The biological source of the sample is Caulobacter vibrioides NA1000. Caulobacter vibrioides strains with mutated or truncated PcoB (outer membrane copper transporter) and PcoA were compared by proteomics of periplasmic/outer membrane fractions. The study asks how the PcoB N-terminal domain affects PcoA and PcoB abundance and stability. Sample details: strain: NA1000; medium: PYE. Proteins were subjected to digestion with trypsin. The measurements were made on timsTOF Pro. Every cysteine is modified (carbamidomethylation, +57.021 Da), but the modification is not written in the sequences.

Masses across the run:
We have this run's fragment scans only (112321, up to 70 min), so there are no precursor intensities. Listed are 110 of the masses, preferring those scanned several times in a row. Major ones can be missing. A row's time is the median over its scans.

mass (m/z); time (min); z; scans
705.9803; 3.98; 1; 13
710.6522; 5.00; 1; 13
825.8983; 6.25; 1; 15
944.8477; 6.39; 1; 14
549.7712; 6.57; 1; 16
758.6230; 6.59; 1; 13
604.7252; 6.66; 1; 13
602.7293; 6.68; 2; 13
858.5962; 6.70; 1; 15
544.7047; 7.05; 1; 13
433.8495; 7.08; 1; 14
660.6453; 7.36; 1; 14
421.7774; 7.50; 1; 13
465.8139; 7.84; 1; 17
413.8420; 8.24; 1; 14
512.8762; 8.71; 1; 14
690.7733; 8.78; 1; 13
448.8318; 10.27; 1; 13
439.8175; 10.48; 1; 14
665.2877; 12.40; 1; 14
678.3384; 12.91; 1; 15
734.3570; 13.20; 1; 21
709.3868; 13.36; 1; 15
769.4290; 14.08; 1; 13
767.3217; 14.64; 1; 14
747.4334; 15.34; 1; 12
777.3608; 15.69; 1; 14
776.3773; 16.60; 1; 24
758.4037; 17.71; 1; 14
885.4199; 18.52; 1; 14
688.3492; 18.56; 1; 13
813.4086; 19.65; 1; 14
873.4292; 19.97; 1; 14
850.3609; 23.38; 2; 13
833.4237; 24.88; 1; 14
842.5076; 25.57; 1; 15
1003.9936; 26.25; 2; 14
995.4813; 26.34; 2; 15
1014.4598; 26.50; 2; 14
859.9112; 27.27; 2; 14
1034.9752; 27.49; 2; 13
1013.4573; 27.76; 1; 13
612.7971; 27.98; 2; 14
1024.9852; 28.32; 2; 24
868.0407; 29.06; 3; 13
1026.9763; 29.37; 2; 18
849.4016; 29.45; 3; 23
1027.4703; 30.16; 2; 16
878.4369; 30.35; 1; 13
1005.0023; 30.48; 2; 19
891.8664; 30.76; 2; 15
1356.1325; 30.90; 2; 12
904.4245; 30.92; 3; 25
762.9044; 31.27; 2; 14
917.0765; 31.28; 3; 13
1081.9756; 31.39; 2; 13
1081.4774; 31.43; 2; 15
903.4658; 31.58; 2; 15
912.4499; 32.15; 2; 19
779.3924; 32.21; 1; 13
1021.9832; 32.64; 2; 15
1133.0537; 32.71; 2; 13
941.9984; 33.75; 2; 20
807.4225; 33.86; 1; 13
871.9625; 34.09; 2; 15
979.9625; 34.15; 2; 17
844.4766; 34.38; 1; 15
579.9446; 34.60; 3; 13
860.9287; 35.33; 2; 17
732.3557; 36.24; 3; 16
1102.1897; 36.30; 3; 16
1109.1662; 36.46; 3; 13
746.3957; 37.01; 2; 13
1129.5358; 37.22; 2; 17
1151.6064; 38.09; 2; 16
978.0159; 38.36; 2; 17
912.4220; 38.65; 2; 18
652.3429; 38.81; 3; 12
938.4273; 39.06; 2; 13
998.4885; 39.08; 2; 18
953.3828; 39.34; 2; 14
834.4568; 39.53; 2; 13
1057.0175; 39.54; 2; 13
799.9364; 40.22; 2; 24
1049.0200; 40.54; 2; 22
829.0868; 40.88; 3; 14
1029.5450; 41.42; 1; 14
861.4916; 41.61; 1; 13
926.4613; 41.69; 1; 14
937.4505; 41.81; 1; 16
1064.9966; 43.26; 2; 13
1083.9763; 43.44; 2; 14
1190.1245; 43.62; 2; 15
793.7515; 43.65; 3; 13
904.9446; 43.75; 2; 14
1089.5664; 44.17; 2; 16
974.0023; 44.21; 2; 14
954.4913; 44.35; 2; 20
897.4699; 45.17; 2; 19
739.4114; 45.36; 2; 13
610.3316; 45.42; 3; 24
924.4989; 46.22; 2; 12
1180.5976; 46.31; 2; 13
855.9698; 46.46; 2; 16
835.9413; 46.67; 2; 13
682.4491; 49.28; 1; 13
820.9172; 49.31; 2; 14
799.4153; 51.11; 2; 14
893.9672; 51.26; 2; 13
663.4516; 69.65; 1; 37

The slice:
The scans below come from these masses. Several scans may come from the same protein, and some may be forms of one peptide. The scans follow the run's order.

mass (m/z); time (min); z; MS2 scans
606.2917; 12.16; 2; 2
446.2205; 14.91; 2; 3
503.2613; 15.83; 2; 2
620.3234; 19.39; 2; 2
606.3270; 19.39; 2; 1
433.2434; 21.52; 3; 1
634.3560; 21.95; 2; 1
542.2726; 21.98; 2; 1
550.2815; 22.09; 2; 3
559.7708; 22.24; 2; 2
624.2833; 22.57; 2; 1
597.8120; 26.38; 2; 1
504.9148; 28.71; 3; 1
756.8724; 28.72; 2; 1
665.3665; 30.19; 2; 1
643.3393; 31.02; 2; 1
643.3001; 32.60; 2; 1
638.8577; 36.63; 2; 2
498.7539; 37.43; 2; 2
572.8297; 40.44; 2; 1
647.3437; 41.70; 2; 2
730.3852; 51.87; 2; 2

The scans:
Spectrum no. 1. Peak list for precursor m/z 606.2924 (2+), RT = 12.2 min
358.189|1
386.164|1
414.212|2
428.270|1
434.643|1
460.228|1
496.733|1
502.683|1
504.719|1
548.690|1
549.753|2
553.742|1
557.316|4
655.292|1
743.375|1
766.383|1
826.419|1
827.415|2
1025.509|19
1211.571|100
Assignments: 428.270 -> y3, 557.316 -> y4, 826.419 -> y7, 1025.509 -> y9, 386.164 -> b4, 1211.571 -> precursor
Candidates, best first:
1) ADAQPGDERPR | moderate
Source protein: Phosphoenolpyruvate carboxylase (ppc, Q9A871), if the peptide is right

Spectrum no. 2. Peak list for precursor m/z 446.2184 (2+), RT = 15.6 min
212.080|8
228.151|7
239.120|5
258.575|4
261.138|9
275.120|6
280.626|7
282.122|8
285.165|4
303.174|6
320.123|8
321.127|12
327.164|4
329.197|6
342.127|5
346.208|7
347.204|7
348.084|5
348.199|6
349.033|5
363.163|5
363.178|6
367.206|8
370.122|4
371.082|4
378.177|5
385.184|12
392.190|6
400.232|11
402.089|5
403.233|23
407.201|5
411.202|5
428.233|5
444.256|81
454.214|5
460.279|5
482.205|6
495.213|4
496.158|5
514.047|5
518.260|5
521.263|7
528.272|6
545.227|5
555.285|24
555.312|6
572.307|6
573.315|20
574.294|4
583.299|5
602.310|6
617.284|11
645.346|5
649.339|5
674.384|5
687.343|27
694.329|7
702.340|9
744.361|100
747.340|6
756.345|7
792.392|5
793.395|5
Assignments: 347.204 -> y3, 444.256 -> y4, 572.307 -> y5, 687.343 -> y6, 744.361 -> y7, 320.123 -> b3, 545.227 -> b5, 329.197 -> y3-18, 555.285 -> y5-17, 327.164 -> int QPT
Candidates, best first:
1) FGDQPTAR | very strong
Source protein: Phosphoenolpyruvate carboxylase (ppc, Q9A871)

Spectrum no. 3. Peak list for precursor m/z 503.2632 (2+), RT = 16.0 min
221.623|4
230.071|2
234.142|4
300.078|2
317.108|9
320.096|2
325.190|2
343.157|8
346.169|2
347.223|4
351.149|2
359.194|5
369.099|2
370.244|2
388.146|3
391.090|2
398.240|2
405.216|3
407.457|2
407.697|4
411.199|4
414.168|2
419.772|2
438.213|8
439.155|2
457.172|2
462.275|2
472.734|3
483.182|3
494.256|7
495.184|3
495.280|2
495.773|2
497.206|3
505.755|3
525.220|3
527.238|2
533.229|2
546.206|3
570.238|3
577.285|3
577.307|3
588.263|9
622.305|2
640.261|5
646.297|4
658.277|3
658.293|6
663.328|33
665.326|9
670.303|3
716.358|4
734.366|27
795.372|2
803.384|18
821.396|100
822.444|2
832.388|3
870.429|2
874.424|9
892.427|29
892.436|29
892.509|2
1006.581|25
Assignments: 234.142 -> y2, 347.223 -> y3, 663.328 -> y6, 734.366 -> y7, 821.396 -> y8, 411.199 -> y8^2, 892.436 -> y9, 646.297 -> y6-17, 716.358 -> y7-18, 803.384 -> y8-18, 874.424 -> y9-18, 438.213 -> y9-17^2, 325.190 -> b4-18, 527.238 -> b6-17, 494.256 -> precursor-18^2, 317.108 -> int SND, 343.157 -> int NDL, 388.146 -> int ASND
Candidates, best first:
1) IASASNDLSK | very strong
Source protein: Methyl-accepting chemotaxis protein (CCNA_01727, A0A0H3C7A0)

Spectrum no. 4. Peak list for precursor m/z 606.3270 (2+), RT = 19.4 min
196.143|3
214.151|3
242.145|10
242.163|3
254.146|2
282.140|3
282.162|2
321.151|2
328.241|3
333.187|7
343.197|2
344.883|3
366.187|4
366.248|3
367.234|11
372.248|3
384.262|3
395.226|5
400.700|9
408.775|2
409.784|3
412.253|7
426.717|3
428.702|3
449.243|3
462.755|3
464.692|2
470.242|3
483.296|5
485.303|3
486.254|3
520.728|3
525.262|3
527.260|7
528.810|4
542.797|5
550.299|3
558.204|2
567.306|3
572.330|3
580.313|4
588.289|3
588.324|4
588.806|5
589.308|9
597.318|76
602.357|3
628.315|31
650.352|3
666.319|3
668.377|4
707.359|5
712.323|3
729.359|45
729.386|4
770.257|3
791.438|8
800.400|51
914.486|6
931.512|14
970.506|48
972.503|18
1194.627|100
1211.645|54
Assignments: 333.187 -> y3, 470.242 -> y4, 527.260 -> y5, 628.315 -> y6, 729.359 -> y7, 800.400 -> y8, 400.700 -> y8^2, 970.506 -> y10, 412.253 -> b4, 483.296 -> b5, 712.323 -> y7-17, 282.140 -> b3-17, 395.226 -> b4-17, 567.306 -> b6-17, 214.151 -> a2, 384.262 -> a4, 597.318 -> precursor-18^2, 1211.645 -> precursor, 343.197 -> int GLAT
Candidates, best first:
1) QLGLATTGHASR | very strong
Source protein: Zn-dependent protease family protein (CCNA_00311, A0A0H3C495)

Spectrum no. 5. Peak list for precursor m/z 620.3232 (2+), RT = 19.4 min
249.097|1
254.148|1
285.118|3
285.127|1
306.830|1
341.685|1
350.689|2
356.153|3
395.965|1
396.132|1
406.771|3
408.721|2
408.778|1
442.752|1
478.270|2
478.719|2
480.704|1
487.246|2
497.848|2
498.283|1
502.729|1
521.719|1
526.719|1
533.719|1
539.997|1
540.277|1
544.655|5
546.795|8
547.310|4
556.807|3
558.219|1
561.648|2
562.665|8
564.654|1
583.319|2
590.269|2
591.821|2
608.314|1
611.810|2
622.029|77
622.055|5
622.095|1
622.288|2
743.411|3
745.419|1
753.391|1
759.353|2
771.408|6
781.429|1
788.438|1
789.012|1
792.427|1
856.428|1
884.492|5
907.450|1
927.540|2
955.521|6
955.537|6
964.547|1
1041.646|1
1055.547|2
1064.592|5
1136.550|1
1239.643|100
Assignments: 285.118 -> y2, 356.153 -> y3, 540.277 -> y5, 856.428 -> y9, 350.689 -> b8^2, 771.408 -> b9, 884.492 -> b10, 442.752 -> b10^2, 955.537 -> b11, 478.270 -> b11^2, 546.795 -> b12^2, 341.685 -> b8-18^2, 753.391 -> b9-18, 743.411 -> a9, 927.540 -> a11, 611.810 -> precursor-17^2, 1239.643 -> precursor
Candidates, best first:
1) RGVATGASALAHE | weak
Source protein: Phosphoenolpyruvate carboxylase (ppc, Q9A871), if the peptide is right

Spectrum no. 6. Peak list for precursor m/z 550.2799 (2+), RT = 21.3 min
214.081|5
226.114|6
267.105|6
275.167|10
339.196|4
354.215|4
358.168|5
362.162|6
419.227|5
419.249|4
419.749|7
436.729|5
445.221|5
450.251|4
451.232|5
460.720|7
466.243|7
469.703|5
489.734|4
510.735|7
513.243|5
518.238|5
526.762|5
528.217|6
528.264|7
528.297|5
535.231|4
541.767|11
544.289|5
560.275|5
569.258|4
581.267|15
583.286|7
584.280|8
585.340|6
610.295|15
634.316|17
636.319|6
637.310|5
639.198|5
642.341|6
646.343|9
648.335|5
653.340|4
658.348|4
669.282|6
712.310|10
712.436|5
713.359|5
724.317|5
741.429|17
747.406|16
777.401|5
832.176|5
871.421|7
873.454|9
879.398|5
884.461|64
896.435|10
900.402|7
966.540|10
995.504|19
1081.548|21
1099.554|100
Assignments: 275.167 -> y3, 634.316 -> y6, 747.406 -> y7, 884.461 -> y8, 466.243 -> b4, 581.267 -> b5, 712.310 -> b6, 896.435 -> b8, 995.504 -> y9-17, 879.398 -> b8-17, 541.767 -> precursor-17^2, 1099.554 -> precursor
Candidates, best first:
1) SQHLDMIAGK | very strong
Source protein: HAD family hydrolase (CCNA_02548, A0A0H3CA24)

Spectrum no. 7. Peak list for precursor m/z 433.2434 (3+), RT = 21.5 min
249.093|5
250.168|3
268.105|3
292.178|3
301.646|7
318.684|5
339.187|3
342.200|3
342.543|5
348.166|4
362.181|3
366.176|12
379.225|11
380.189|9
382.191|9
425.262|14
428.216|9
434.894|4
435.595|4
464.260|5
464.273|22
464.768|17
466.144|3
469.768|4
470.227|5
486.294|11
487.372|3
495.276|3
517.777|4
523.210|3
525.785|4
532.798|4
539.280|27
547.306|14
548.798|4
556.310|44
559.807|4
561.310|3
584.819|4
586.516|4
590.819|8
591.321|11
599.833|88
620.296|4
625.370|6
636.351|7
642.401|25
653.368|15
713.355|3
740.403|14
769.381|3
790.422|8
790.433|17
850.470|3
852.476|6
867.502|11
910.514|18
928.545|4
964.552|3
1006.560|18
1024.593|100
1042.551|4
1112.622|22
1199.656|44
Assignments: 642.401 -> y5, 379.225 -> y6^2, 464.273 -> y8^2, 1024.593 -> y9, 342.200 -> y9^3, 556.310 -> y10^2, 599.833 -> y11^2, 428.216 -> b5, 625.370 -> y5-17, 740.403 -> y6-17, 910.514 -> y8-17, 547.306 -> y10-18^2, 590.819 -> y11-18^2, 591.321 -> y11-17^2, 636.351 -> int PGIDRP
Candidates, best first:
1) VSSPGIDRPLTR | very strong
Source protein: Ribosome maturation factor RimP (rimP, B8GX01)

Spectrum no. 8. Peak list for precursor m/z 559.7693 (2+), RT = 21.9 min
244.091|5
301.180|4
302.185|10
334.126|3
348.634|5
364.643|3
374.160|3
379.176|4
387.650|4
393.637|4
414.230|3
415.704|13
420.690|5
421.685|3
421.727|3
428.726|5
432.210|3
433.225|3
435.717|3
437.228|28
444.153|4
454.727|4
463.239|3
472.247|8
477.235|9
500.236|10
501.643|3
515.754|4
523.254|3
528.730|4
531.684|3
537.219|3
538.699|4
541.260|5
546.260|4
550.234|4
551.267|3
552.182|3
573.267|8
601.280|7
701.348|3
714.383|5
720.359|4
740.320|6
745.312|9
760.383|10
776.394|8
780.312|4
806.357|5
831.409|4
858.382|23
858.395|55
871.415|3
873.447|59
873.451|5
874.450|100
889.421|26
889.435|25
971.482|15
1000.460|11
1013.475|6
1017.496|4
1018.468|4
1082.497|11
Assignments: 760.383 -> y6, 889.421 -> y7, 1017.496 -> y8, 745.312 -> b6, 858.395 -> b7, 971.482 -> b8, 871.415 -> y7-18, 1000.460 -> y8-17, 500.236 -> y8-18^2, 364.643 -> b6-17^2, 420.690 -> b7-18^2, 477.235 -> b8-18^2
Candidates, best first:
1) TQEDRDLIE | very strong
Source protein: Ribosome maturation factor RimP (rimP, B8GX01)

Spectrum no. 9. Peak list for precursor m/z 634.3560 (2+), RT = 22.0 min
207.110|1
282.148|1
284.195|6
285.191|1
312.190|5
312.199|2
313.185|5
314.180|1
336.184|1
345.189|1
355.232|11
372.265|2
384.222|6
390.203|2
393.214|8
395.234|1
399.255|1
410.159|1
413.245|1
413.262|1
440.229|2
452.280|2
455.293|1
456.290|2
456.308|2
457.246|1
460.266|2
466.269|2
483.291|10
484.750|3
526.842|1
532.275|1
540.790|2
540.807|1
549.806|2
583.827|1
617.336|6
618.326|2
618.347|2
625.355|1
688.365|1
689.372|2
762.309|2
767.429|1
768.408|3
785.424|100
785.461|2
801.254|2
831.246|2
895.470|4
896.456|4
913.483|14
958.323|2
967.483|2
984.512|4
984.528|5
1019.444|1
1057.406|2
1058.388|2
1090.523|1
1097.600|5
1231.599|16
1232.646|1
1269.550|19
Assignments: 617.336 -> y6, 688.365 -> y7, 785.424 -> y8, 393.214 -> y8^2, 913.483 -> y9, 457.246 -> y9^2, 984.528 -> y10, 1097.600 -> y11, 284.195 -> b3, 355.232 -> b4, 483.291 -> b5, 768.408 -> y8-17, 895.470 -> y9-18, 896.456 -> y9-17, 967.483 -> y10-17, 540.790 -> y11-17^2, 466.269 -> b5-17, 455.293 -> a5, 625.355 -> precursor-18^2, 313.185 -> int LAQ
Candidates, best first:
1) AVLAQPAGTVQGR | very strong
Source protein: Phosphoenolpyruvate carboxylase (ppc, Q9A871)

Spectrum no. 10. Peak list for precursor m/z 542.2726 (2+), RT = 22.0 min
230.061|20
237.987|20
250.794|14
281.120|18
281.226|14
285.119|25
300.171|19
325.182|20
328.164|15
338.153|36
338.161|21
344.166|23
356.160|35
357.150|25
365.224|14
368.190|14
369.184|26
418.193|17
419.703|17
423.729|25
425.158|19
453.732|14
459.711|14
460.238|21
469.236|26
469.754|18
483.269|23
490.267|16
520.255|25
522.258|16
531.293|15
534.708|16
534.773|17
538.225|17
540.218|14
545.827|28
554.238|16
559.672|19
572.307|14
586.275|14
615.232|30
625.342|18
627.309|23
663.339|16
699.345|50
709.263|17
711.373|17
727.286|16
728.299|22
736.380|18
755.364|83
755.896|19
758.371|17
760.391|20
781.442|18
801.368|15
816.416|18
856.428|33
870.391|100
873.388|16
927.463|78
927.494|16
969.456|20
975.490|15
Assignments: 285.119 -> y2, 356.160 -> y3, 469.236 -> y4, 627.309 -> y6, 755.364 -> y8, 856.428 -> y9, 927.463 -> y10, 338.153 -> y3-18, 522.258 -> y5-18, 369.184 -> y8-18^2, 419.703 -> y9-18^2, 368.190 -> b5-18
Candidates, best first:
1) GVATGASALAHE | very strong
Source protein: Phosphoenolpyruvate carboxylase (ppc, Q9A871)

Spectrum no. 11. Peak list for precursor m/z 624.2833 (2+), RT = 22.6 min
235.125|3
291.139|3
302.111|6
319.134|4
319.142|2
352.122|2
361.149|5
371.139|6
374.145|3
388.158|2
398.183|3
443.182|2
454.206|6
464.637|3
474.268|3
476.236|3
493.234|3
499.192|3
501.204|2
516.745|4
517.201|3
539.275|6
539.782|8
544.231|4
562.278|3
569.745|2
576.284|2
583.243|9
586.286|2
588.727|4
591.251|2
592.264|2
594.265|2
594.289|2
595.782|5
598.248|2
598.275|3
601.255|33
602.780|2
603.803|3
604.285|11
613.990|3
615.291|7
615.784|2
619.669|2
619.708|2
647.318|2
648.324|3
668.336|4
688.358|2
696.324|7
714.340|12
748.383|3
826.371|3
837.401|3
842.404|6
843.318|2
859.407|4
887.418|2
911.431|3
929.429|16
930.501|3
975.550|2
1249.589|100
Assignments: 443.182 -> y4, 544.231 -> y5, 601.255 -> y6, 714.340 -> y7, 842.404 -> y8, 929.429 -> y9, 595.782 -> y11^2, 319.142 -> b3, 647.318 -> b6, 583.243 -> y6-18, 696.324 -> y7-18, 911.431 -> y9-18, 302.111 -> b3-17, 388.158 -> b4-18, 517.201 -> b5-17, 859.407 -> b9-17, 615.291 -> precursor-18^2, 615.784 -> precursor-17^2
Candidates, best first:
1) GNFSQLGTASHE | very strong
Source protein: M61 glycyl aminopeptidase (CCNA_02622, A0A0H3CCL1)

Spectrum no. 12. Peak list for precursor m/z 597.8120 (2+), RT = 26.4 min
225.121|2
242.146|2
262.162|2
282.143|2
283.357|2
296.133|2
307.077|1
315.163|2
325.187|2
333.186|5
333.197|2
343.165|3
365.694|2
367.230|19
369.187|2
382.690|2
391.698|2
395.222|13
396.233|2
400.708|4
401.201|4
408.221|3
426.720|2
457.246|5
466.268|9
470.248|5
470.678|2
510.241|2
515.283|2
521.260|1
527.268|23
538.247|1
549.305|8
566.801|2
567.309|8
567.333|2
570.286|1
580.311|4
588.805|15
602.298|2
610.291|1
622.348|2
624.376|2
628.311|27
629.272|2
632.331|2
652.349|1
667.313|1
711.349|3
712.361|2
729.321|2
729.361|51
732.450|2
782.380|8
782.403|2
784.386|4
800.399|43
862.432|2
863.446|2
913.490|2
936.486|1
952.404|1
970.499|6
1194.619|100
Relative to scan 4, this peptide measures about 17.03 Da lighter. The peaks in common include that scan's y3, y4, y5, y6, y7, y8, y8^2 and y10. Moved by the same mass: scan 4's b4 to 395.222, b5 to 466.268.
Assignments: 333.186 -> y3, 470.248 -> y4, 527.268 -> y5, 628.311 -> y6, 729.361 -> y7, 800.399 -> y8, 400.708 -> y8^2, 913.490 -> y9, 457.246 -> y9^2, 970.499 -> y10, 225.121 -> b2, 282.143 -> b3, 395.222 -> b4, 466.268 -> b5, 567.309 -> b6, 862.432 -> b9, 510.241 -> y5-17, 610.291 -> y6-18, 711.349 -> y7-18, 782.380 -> y8-18, 391.698 -> y8-18^2, 549.305 -> b6-18, 367.230 -> a4, 588.805 -> precursor-18^2, 1194.619 -> precursor, 296.133 -> int TGH
Candidates, best first:
1) [Gln->pyro-Glu]-QLGLATTGHASR | very strong
Source protein: Zn-dependent protease family protein (CCNA_00311, A0A0H3C495)

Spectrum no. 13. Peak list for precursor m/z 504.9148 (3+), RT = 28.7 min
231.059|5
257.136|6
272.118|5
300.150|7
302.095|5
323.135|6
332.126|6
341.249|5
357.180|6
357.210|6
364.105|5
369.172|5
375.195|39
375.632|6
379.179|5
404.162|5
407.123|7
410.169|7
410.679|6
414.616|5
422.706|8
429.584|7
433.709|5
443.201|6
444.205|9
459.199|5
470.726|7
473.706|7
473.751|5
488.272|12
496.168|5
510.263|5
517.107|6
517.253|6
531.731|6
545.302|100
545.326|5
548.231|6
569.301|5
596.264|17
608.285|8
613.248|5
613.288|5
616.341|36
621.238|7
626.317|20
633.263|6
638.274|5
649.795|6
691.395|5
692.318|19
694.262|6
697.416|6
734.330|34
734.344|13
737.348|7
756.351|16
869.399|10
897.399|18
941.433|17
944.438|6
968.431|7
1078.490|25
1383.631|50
Assignments: 375.195 -> y3, 488.272 -> y4, 545.302 -> y5, 616.341 -> y6, 357.210 -> b3, 734.330 -> b6, 897.399 -> b7, 968.431 -> b8, 357.180 -> y3-18, 869.399 -> a7
Candidates, best first:
1) LKDFDDYAGLEAR | strong
Source protein: Ribosome maturation factor RimP (rimP, B8GX01)
Likely co-fragmented peptide: MSAFHGQMGMYVR [z=3] - 756.351 -> y6, 941.433 -> y8, 1078.490 -> y9, 1383.631 -> y12

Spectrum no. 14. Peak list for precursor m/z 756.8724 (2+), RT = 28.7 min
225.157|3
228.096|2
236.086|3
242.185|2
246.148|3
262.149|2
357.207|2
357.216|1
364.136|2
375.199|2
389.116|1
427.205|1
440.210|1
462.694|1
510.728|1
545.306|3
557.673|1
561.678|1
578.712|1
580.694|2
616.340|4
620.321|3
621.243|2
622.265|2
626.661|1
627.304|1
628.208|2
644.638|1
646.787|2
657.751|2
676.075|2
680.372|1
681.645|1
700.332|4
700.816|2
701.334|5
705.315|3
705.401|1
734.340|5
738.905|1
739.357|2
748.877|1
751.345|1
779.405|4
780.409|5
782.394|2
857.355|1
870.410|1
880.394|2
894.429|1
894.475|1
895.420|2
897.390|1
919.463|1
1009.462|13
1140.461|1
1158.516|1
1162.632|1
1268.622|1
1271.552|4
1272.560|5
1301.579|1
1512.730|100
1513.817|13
The same neutral mass as scan 13, in a different charge state and at about the same time. The peaks in common include scan 13's b3, b6, b7, y3, y5 and y6.
Assignments: 375.199 -> y3, 545.306 -> y5, 616.340 -> y6, 779.405 -> y7, 894.429 -> y8, 1009.462 -> y9, 1271.552 -> y11, 700.332 -> y12^2, 242.185 -> b2, 357.216 -> b3, 734.340 -> b6, 897.390 -> b7, 225.157 -> b2-17, 1512.730 -> precursor, 1272.560 -> y11 M+1
Candidates, best first:
1) LKDFDDYAGLEAR | very strong
Source protein: Ribosome maturation factor RimP (rimP, B8GX01)

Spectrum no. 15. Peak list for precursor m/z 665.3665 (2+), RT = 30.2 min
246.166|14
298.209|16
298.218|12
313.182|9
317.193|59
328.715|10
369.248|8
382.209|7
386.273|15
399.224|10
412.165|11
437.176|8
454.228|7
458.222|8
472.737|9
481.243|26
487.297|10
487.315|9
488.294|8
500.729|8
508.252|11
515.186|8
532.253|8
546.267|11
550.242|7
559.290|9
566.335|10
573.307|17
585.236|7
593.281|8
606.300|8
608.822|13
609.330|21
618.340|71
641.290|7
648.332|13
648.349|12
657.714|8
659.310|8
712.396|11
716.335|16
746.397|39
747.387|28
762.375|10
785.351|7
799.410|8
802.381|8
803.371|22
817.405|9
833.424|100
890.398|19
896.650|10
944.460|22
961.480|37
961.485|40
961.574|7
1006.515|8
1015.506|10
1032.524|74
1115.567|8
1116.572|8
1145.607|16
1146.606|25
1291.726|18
Assignments: 317.193 -> y3, 487.297 -> y5, 618.340 -> y6, 746.397 -> y7, 833.424 -> y8, 961.485 -> y9, 481.243 -> y9^2, 1032.524 -> y10, 1145.607 -> y11, 573.307 -> y11^2, 608.822 -> y12^2, 298.209 -> b3, 369.248 -> b4, 712.396 -> b7, 944.460 -> y9-17, 472.737 -> y9-17^2, 1015.506 -> y10-17, 508.252 -> y10-17^2, 566.335 -> b6-18
Candidates, best first:
1) LALAQSQMGIAAR | very strong
Source protein: Phosphoenolpyruvate carboxylase (ppc, Q9A871)

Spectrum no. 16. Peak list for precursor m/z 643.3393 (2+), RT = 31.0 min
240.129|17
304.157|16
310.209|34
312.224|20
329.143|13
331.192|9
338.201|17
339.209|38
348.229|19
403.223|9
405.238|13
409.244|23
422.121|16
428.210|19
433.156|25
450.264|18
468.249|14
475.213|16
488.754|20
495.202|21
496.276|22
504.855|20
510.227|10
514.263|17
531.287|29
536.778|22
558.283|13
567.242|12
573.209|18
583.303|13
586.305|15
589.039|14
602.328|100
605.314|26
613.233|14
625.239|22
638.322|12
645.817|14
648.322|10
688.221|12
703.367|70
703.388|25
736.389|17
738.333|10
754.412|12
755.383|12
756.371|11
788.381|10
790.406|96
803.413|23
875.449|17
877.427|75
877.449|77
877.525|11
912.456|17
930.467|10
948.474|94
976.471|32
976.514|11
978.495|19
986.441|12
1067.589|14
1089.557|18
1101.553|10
Assignments: 304.157 -> y2, 403.223 -> y3, 531.287 -> y4, 602.328 -> y5, 703.367 -> y6, 790.406 -> y7, 877.427 -> y8, 948.474 -> y9, 338.201 -> b3, 409.244 -> b4, 496.276 -> b5, 583.303 -> b6, 755.383 -> b8, 514.263 -> y4-17, 930.467 -> y9-18, 310.209 -> a3, 428.210 -> int AQVE
Candidates, best first:
1) [Gln->pyro-Glu]-QLIASSTAQVER | very strong
Source protein: Methyl-accepting chemotaxis protein (CCNA_01727, A0A0H3C7A0)

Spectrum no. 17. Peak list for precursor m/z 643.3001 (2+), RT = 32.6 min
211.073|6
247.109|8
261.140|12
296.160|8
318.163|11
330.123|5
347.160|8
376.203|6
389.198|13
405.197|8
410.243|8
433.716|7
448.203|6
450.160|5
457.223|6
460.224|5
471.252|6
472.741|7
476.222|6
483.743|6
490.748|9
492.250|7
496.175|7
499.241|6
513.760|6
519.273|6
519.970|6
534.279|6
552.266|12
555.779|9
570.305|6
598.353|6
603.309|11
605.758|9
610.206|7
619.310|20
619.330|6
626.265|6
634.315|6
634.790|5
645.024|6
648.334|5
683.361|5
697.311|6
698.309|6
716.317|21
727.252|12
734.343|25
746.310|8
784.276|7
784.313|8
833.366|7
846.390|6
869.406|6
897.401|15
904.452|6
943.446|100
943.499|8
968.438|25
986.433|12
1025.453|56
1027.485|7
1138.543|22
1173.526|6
Compared with scan 13, the neutral mass is about 227.14 Da lighter. Shared peaks include scan 13's b6, b7 and b8. Shifted by that mass: that scan's y4 to 261.140 (y2 here), y5 to 318.163 (y3 here), y6 to 389.198 (y4 here).
Assignments: 261.140 -> y2, 318.163 -> y3, 389.198 -> y4, 552.266 -> y5, 619.310 -> b5, 734.343 -> b6, 897.401 -> b7, 968.438 -> b8, 1025.453 -> b9, 1138.543 -> b10, 716.317 -> b6-18, 869.406 -> a7, 634.790 -> precursor-17^2
Candidates, best first:
1) LKDFDDYAGLE | very strong
Source protein: Ribosome maturation factor RimP (rimP, B8GX01)

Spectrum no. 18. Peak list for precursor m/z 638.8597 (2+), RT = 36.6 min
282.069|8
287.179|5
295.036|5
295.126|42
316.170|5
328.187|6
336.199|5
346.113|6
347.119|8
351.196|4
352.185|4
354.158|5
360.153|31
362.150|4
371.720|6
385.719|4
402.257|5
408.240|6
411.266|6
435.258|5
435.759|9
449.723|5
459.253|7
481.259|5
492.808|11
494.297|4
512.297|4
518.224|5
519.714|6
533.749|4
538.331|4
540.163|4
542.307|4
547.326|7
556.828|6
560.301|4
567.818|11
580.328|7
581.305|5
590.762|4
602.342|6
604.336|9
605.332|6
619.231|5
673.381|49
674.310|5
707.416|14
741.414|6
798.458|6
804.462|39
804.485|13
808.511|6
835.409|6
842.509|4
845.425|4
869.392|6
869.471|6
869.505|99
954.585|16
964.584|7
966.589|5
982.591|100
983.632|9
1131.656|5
Assignments: 295.126 -> y2, 604.336 -> y5, 602.342 -> b6, 673.381 -> b7, 385.719 -> b8^2, 869.505 -> b9, 435.258 -> b9^2, 982.591 -> b10, 328.187 -> b7-18^2, 964.584 -> b10-18, 556.828 -> b11-17^2, 954.585 -> a10
Candidates, best first:
1) KIASTTAPVIFE | weak
Source protein: Zn-dependent protease family protein (CCNA_00311, A0A0H3C495), if the peptide is right

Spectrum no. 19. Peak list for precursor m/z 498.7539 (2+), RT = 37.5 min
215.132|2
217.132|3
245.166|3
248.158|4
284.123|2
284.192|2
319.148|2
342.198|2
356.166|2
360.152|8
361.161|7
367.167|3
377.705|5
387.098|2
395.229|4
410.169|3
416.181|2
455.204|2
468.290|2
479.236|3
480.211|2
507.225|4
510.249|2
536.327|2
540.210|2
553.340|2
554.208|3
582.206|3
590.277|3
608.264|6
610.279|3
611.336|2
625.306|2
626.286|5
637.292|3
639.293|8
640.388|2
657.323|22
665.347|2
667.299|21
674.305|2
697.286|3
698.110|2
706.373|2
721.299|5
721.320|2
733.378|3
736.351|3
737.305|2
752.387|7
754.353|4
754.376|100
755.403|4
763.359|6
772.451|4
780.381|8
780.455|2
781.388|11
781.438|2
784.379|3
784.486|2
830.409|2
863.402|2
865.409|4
Assignments: 248.158 -> y2, 395.229 -> y3, 510.249 -> y4, 657.323 -> y5, 754.376 -> y6, 865.409 -> y7-18, 360.152 -> int PFD, 410.169 -> int FDF, 507.225 -> int PFDF
Candidates, best first:
1) LEPFDFTK | very strong
Source protein: M61 glycyl aminopeptidase (CCNA_02622, A0A0H3CCL1)

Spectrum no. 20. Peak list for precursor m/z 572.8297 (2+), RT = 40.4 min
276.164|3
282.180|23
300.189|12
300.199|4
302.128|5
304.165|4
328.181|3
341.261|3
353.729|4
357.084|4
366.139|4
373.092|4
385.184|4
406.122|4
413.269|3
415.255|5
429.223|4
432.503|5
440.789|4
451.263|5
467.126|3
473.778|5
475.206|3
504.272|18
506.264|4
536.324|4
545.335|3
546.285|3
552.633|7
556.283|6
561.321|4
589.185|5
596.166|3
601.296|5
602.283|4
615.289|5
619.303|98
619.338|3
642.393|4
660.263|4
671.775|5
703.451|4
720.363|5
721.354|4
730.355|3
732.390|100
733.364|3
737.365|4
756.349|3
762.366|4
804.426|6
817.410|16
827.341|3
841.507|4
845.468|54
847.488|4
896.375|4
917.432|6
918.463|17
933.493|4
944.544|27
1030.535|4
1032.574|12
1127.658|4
Assignments: 304.165 -> y2, 504.272 -> y4, 619.303 -> y5, 732.390 -> y6, 845.468 -> y7, 944.544 -> y8, 300.189 -> b3, 413.269 -> b4, 841.507 -> b8, 601.296 -> y5-18, 602.283 -> y5-17, 282.180 -> b3-18
Candidates, best first:
1) LSVIIDSLER | very strong
Source protein: Phosphoenolpyruvate carboxylase (ppc, Q9A871)

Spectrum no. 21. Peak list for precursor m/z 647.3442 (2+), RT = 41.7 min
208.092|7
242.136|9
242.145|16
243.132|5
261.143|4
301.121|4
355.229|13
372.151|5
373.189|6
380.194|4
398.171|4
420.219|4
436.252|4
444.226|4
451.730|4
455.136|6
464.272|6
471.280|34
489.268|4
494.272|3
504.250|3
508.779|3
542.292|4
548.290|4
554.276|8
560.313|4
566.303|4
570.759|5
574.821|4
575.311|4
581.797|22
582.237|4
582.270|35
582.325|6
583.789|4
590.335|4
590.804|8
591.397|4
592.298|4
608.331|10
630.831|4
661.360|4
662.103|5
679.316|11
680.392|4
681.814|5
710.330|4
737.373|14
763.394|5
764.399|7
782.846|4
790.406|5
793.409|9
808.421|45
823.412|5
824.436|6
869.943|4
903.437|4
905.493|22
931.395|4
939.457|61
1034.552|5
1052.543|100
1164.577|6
Assignments: 261.143 -> y2, 471.280 -> y4, 608.331 -> y5, 737.373 -> y6, 808.421 -> y7, 939.457 -> y8, 1052.543 -> y9, 590.804 -> y10^2, 355.229 -> b3, 823.412 -> b7, 243.132 -> y2-18, 590.335 -> y5-18, 790.406 -> y7-18, 581.797 -> y10-18^2, 903.437 -> b8-17, 451.730 -> b8-18^2, 373.189 -> int QIM, 444.226 -> int QIMA
Candidates, best first:
1) LQIMAEHPLLE | very strong
Source protein: Ribosome maturation factor RimP (rimP, B8GX01)

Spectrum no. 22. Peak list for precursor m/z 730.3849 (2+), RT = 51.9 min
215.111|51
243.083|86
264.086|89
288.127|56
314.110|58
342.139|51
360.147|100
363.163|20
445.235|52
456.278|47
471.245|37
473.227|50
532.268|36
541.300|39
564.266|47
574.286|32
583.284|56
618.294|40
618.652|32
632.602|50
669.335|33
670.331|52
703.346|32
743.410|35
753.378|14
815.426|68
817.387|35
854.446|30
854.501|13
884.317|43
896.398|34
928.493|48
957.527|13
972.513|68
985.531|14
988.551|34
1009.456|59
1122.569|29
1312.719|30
Assignments: 532.268 -> y5, 360.147 -> b4, 473.227 -> b5, 574.286 -> b6, 815.426 -> b8, 928.493 -> b9, 985.531 -> b10, 1312.719 -> b13, 342.139 -> b4-18, 456.278 -> int ITQI
Candidates, best first:
1) SSGQITQIIGVIDE | very strong
Source protein: Methyl-accepting chemotaxis protein (CCNA_01727, A0A0H3C7A0)

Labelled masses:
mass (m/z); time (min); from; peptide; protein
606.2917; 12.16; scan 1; ADAQPGDERPR (uncertain); ppc, if the peptide is right
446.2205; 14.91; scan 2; FGDQPTAR; ppc
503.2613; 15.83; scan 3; IASASNDLSK; Methyl-accepting chemotaxis protein (A0A0H3C7A0)
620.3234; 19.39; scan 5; RGVATGASALAHE (uncertain); ppc, if the peptide is right
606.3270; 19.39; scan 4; QLGLATTGHASR; Zn-dependent protease family protein (A0A0H3C495)
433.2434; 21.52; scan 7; VSSPGIDRPLTR; rimP
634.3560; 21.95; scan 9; AVLAQPAGTVQGR; ppc
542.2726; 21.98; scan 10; GVATGASALAHE; ppc
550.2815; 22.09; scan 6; SQHLDMIAGK; HAD family hydrolase (A0A0H3CA24)
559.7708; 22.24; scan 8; TQEDRDLIE; rimP
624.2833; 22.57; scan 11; GNFSQLGTASHE; M61 glycyl aminopeptidase (A0A0H3CCL1)
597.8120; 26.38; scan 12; [Gln->pyro-Glu]-QLGLATTGHASR; Zn-dependent protease family protein (A0A0H3C495)
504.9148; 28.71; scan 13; LKDFDDYAGLEAR; rimP
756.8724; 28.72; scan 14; LKDFDDYAGLEAR; rimP
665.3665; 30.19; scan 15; LALAQSQMGIAAR; ppc
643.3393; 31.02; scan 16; [Gln->pyro-Glu]-QLIASSTAQVER; Methyl-accepting chemotaxis protein (A0A0H3C7A0)
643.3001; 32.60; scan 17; LKDFDDYAGLE; rimP
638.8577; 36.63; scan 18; KIASTTAPVIFE (uncertain); Zn-dependent protease family protein (A0A0H3C495), if the peptide is right
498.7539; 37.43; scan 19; LEPFDFTK; M61 glycyl aminopeptidase (A0A0H3CCL1)
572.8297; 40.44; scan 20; LSVIIDSLER; ppc
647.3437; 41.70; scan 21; LQIMAEHPLLE; rimP
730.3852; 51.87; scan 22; SSGQITQIIGVIDE; Methyl-accepting chemotaxis protein (A0A0H3C7A0)

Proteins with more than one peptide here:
- Scans 2, 9, 10, 15 and 20: 5 peptides of Phosphoenolpyruvate carboxylase (ppc, Q9A871). These scans cover residues 374-383, 588-599, 627-639, 653-660 and 799-811 of its 909 residues. Scans 1 and 5 may belong here too.
- Scans 3, 16 and 22: 3 peptides of Methyl-accepting chemotaxis protein (CCNA_01727, A0A0H3C7A0). These scans cover residues 219-228, 292-305 and 354-365 of its 501 residues.
- Scans 7, 8, 13, 14, 17 and 21: 5 peptides of Ribosome maturation factor RimP (rimP, B8GX01). These scans cover residues 5-13, 40-50 and 87-111 of its 191 residues.
- Scans 11 and 19: 2 peptides of M61 glycyl aminopeptidase (CCNA_02622, A0A0H3CCL1). These scans cover residues 288-299 and 314-321 of its 618 residues.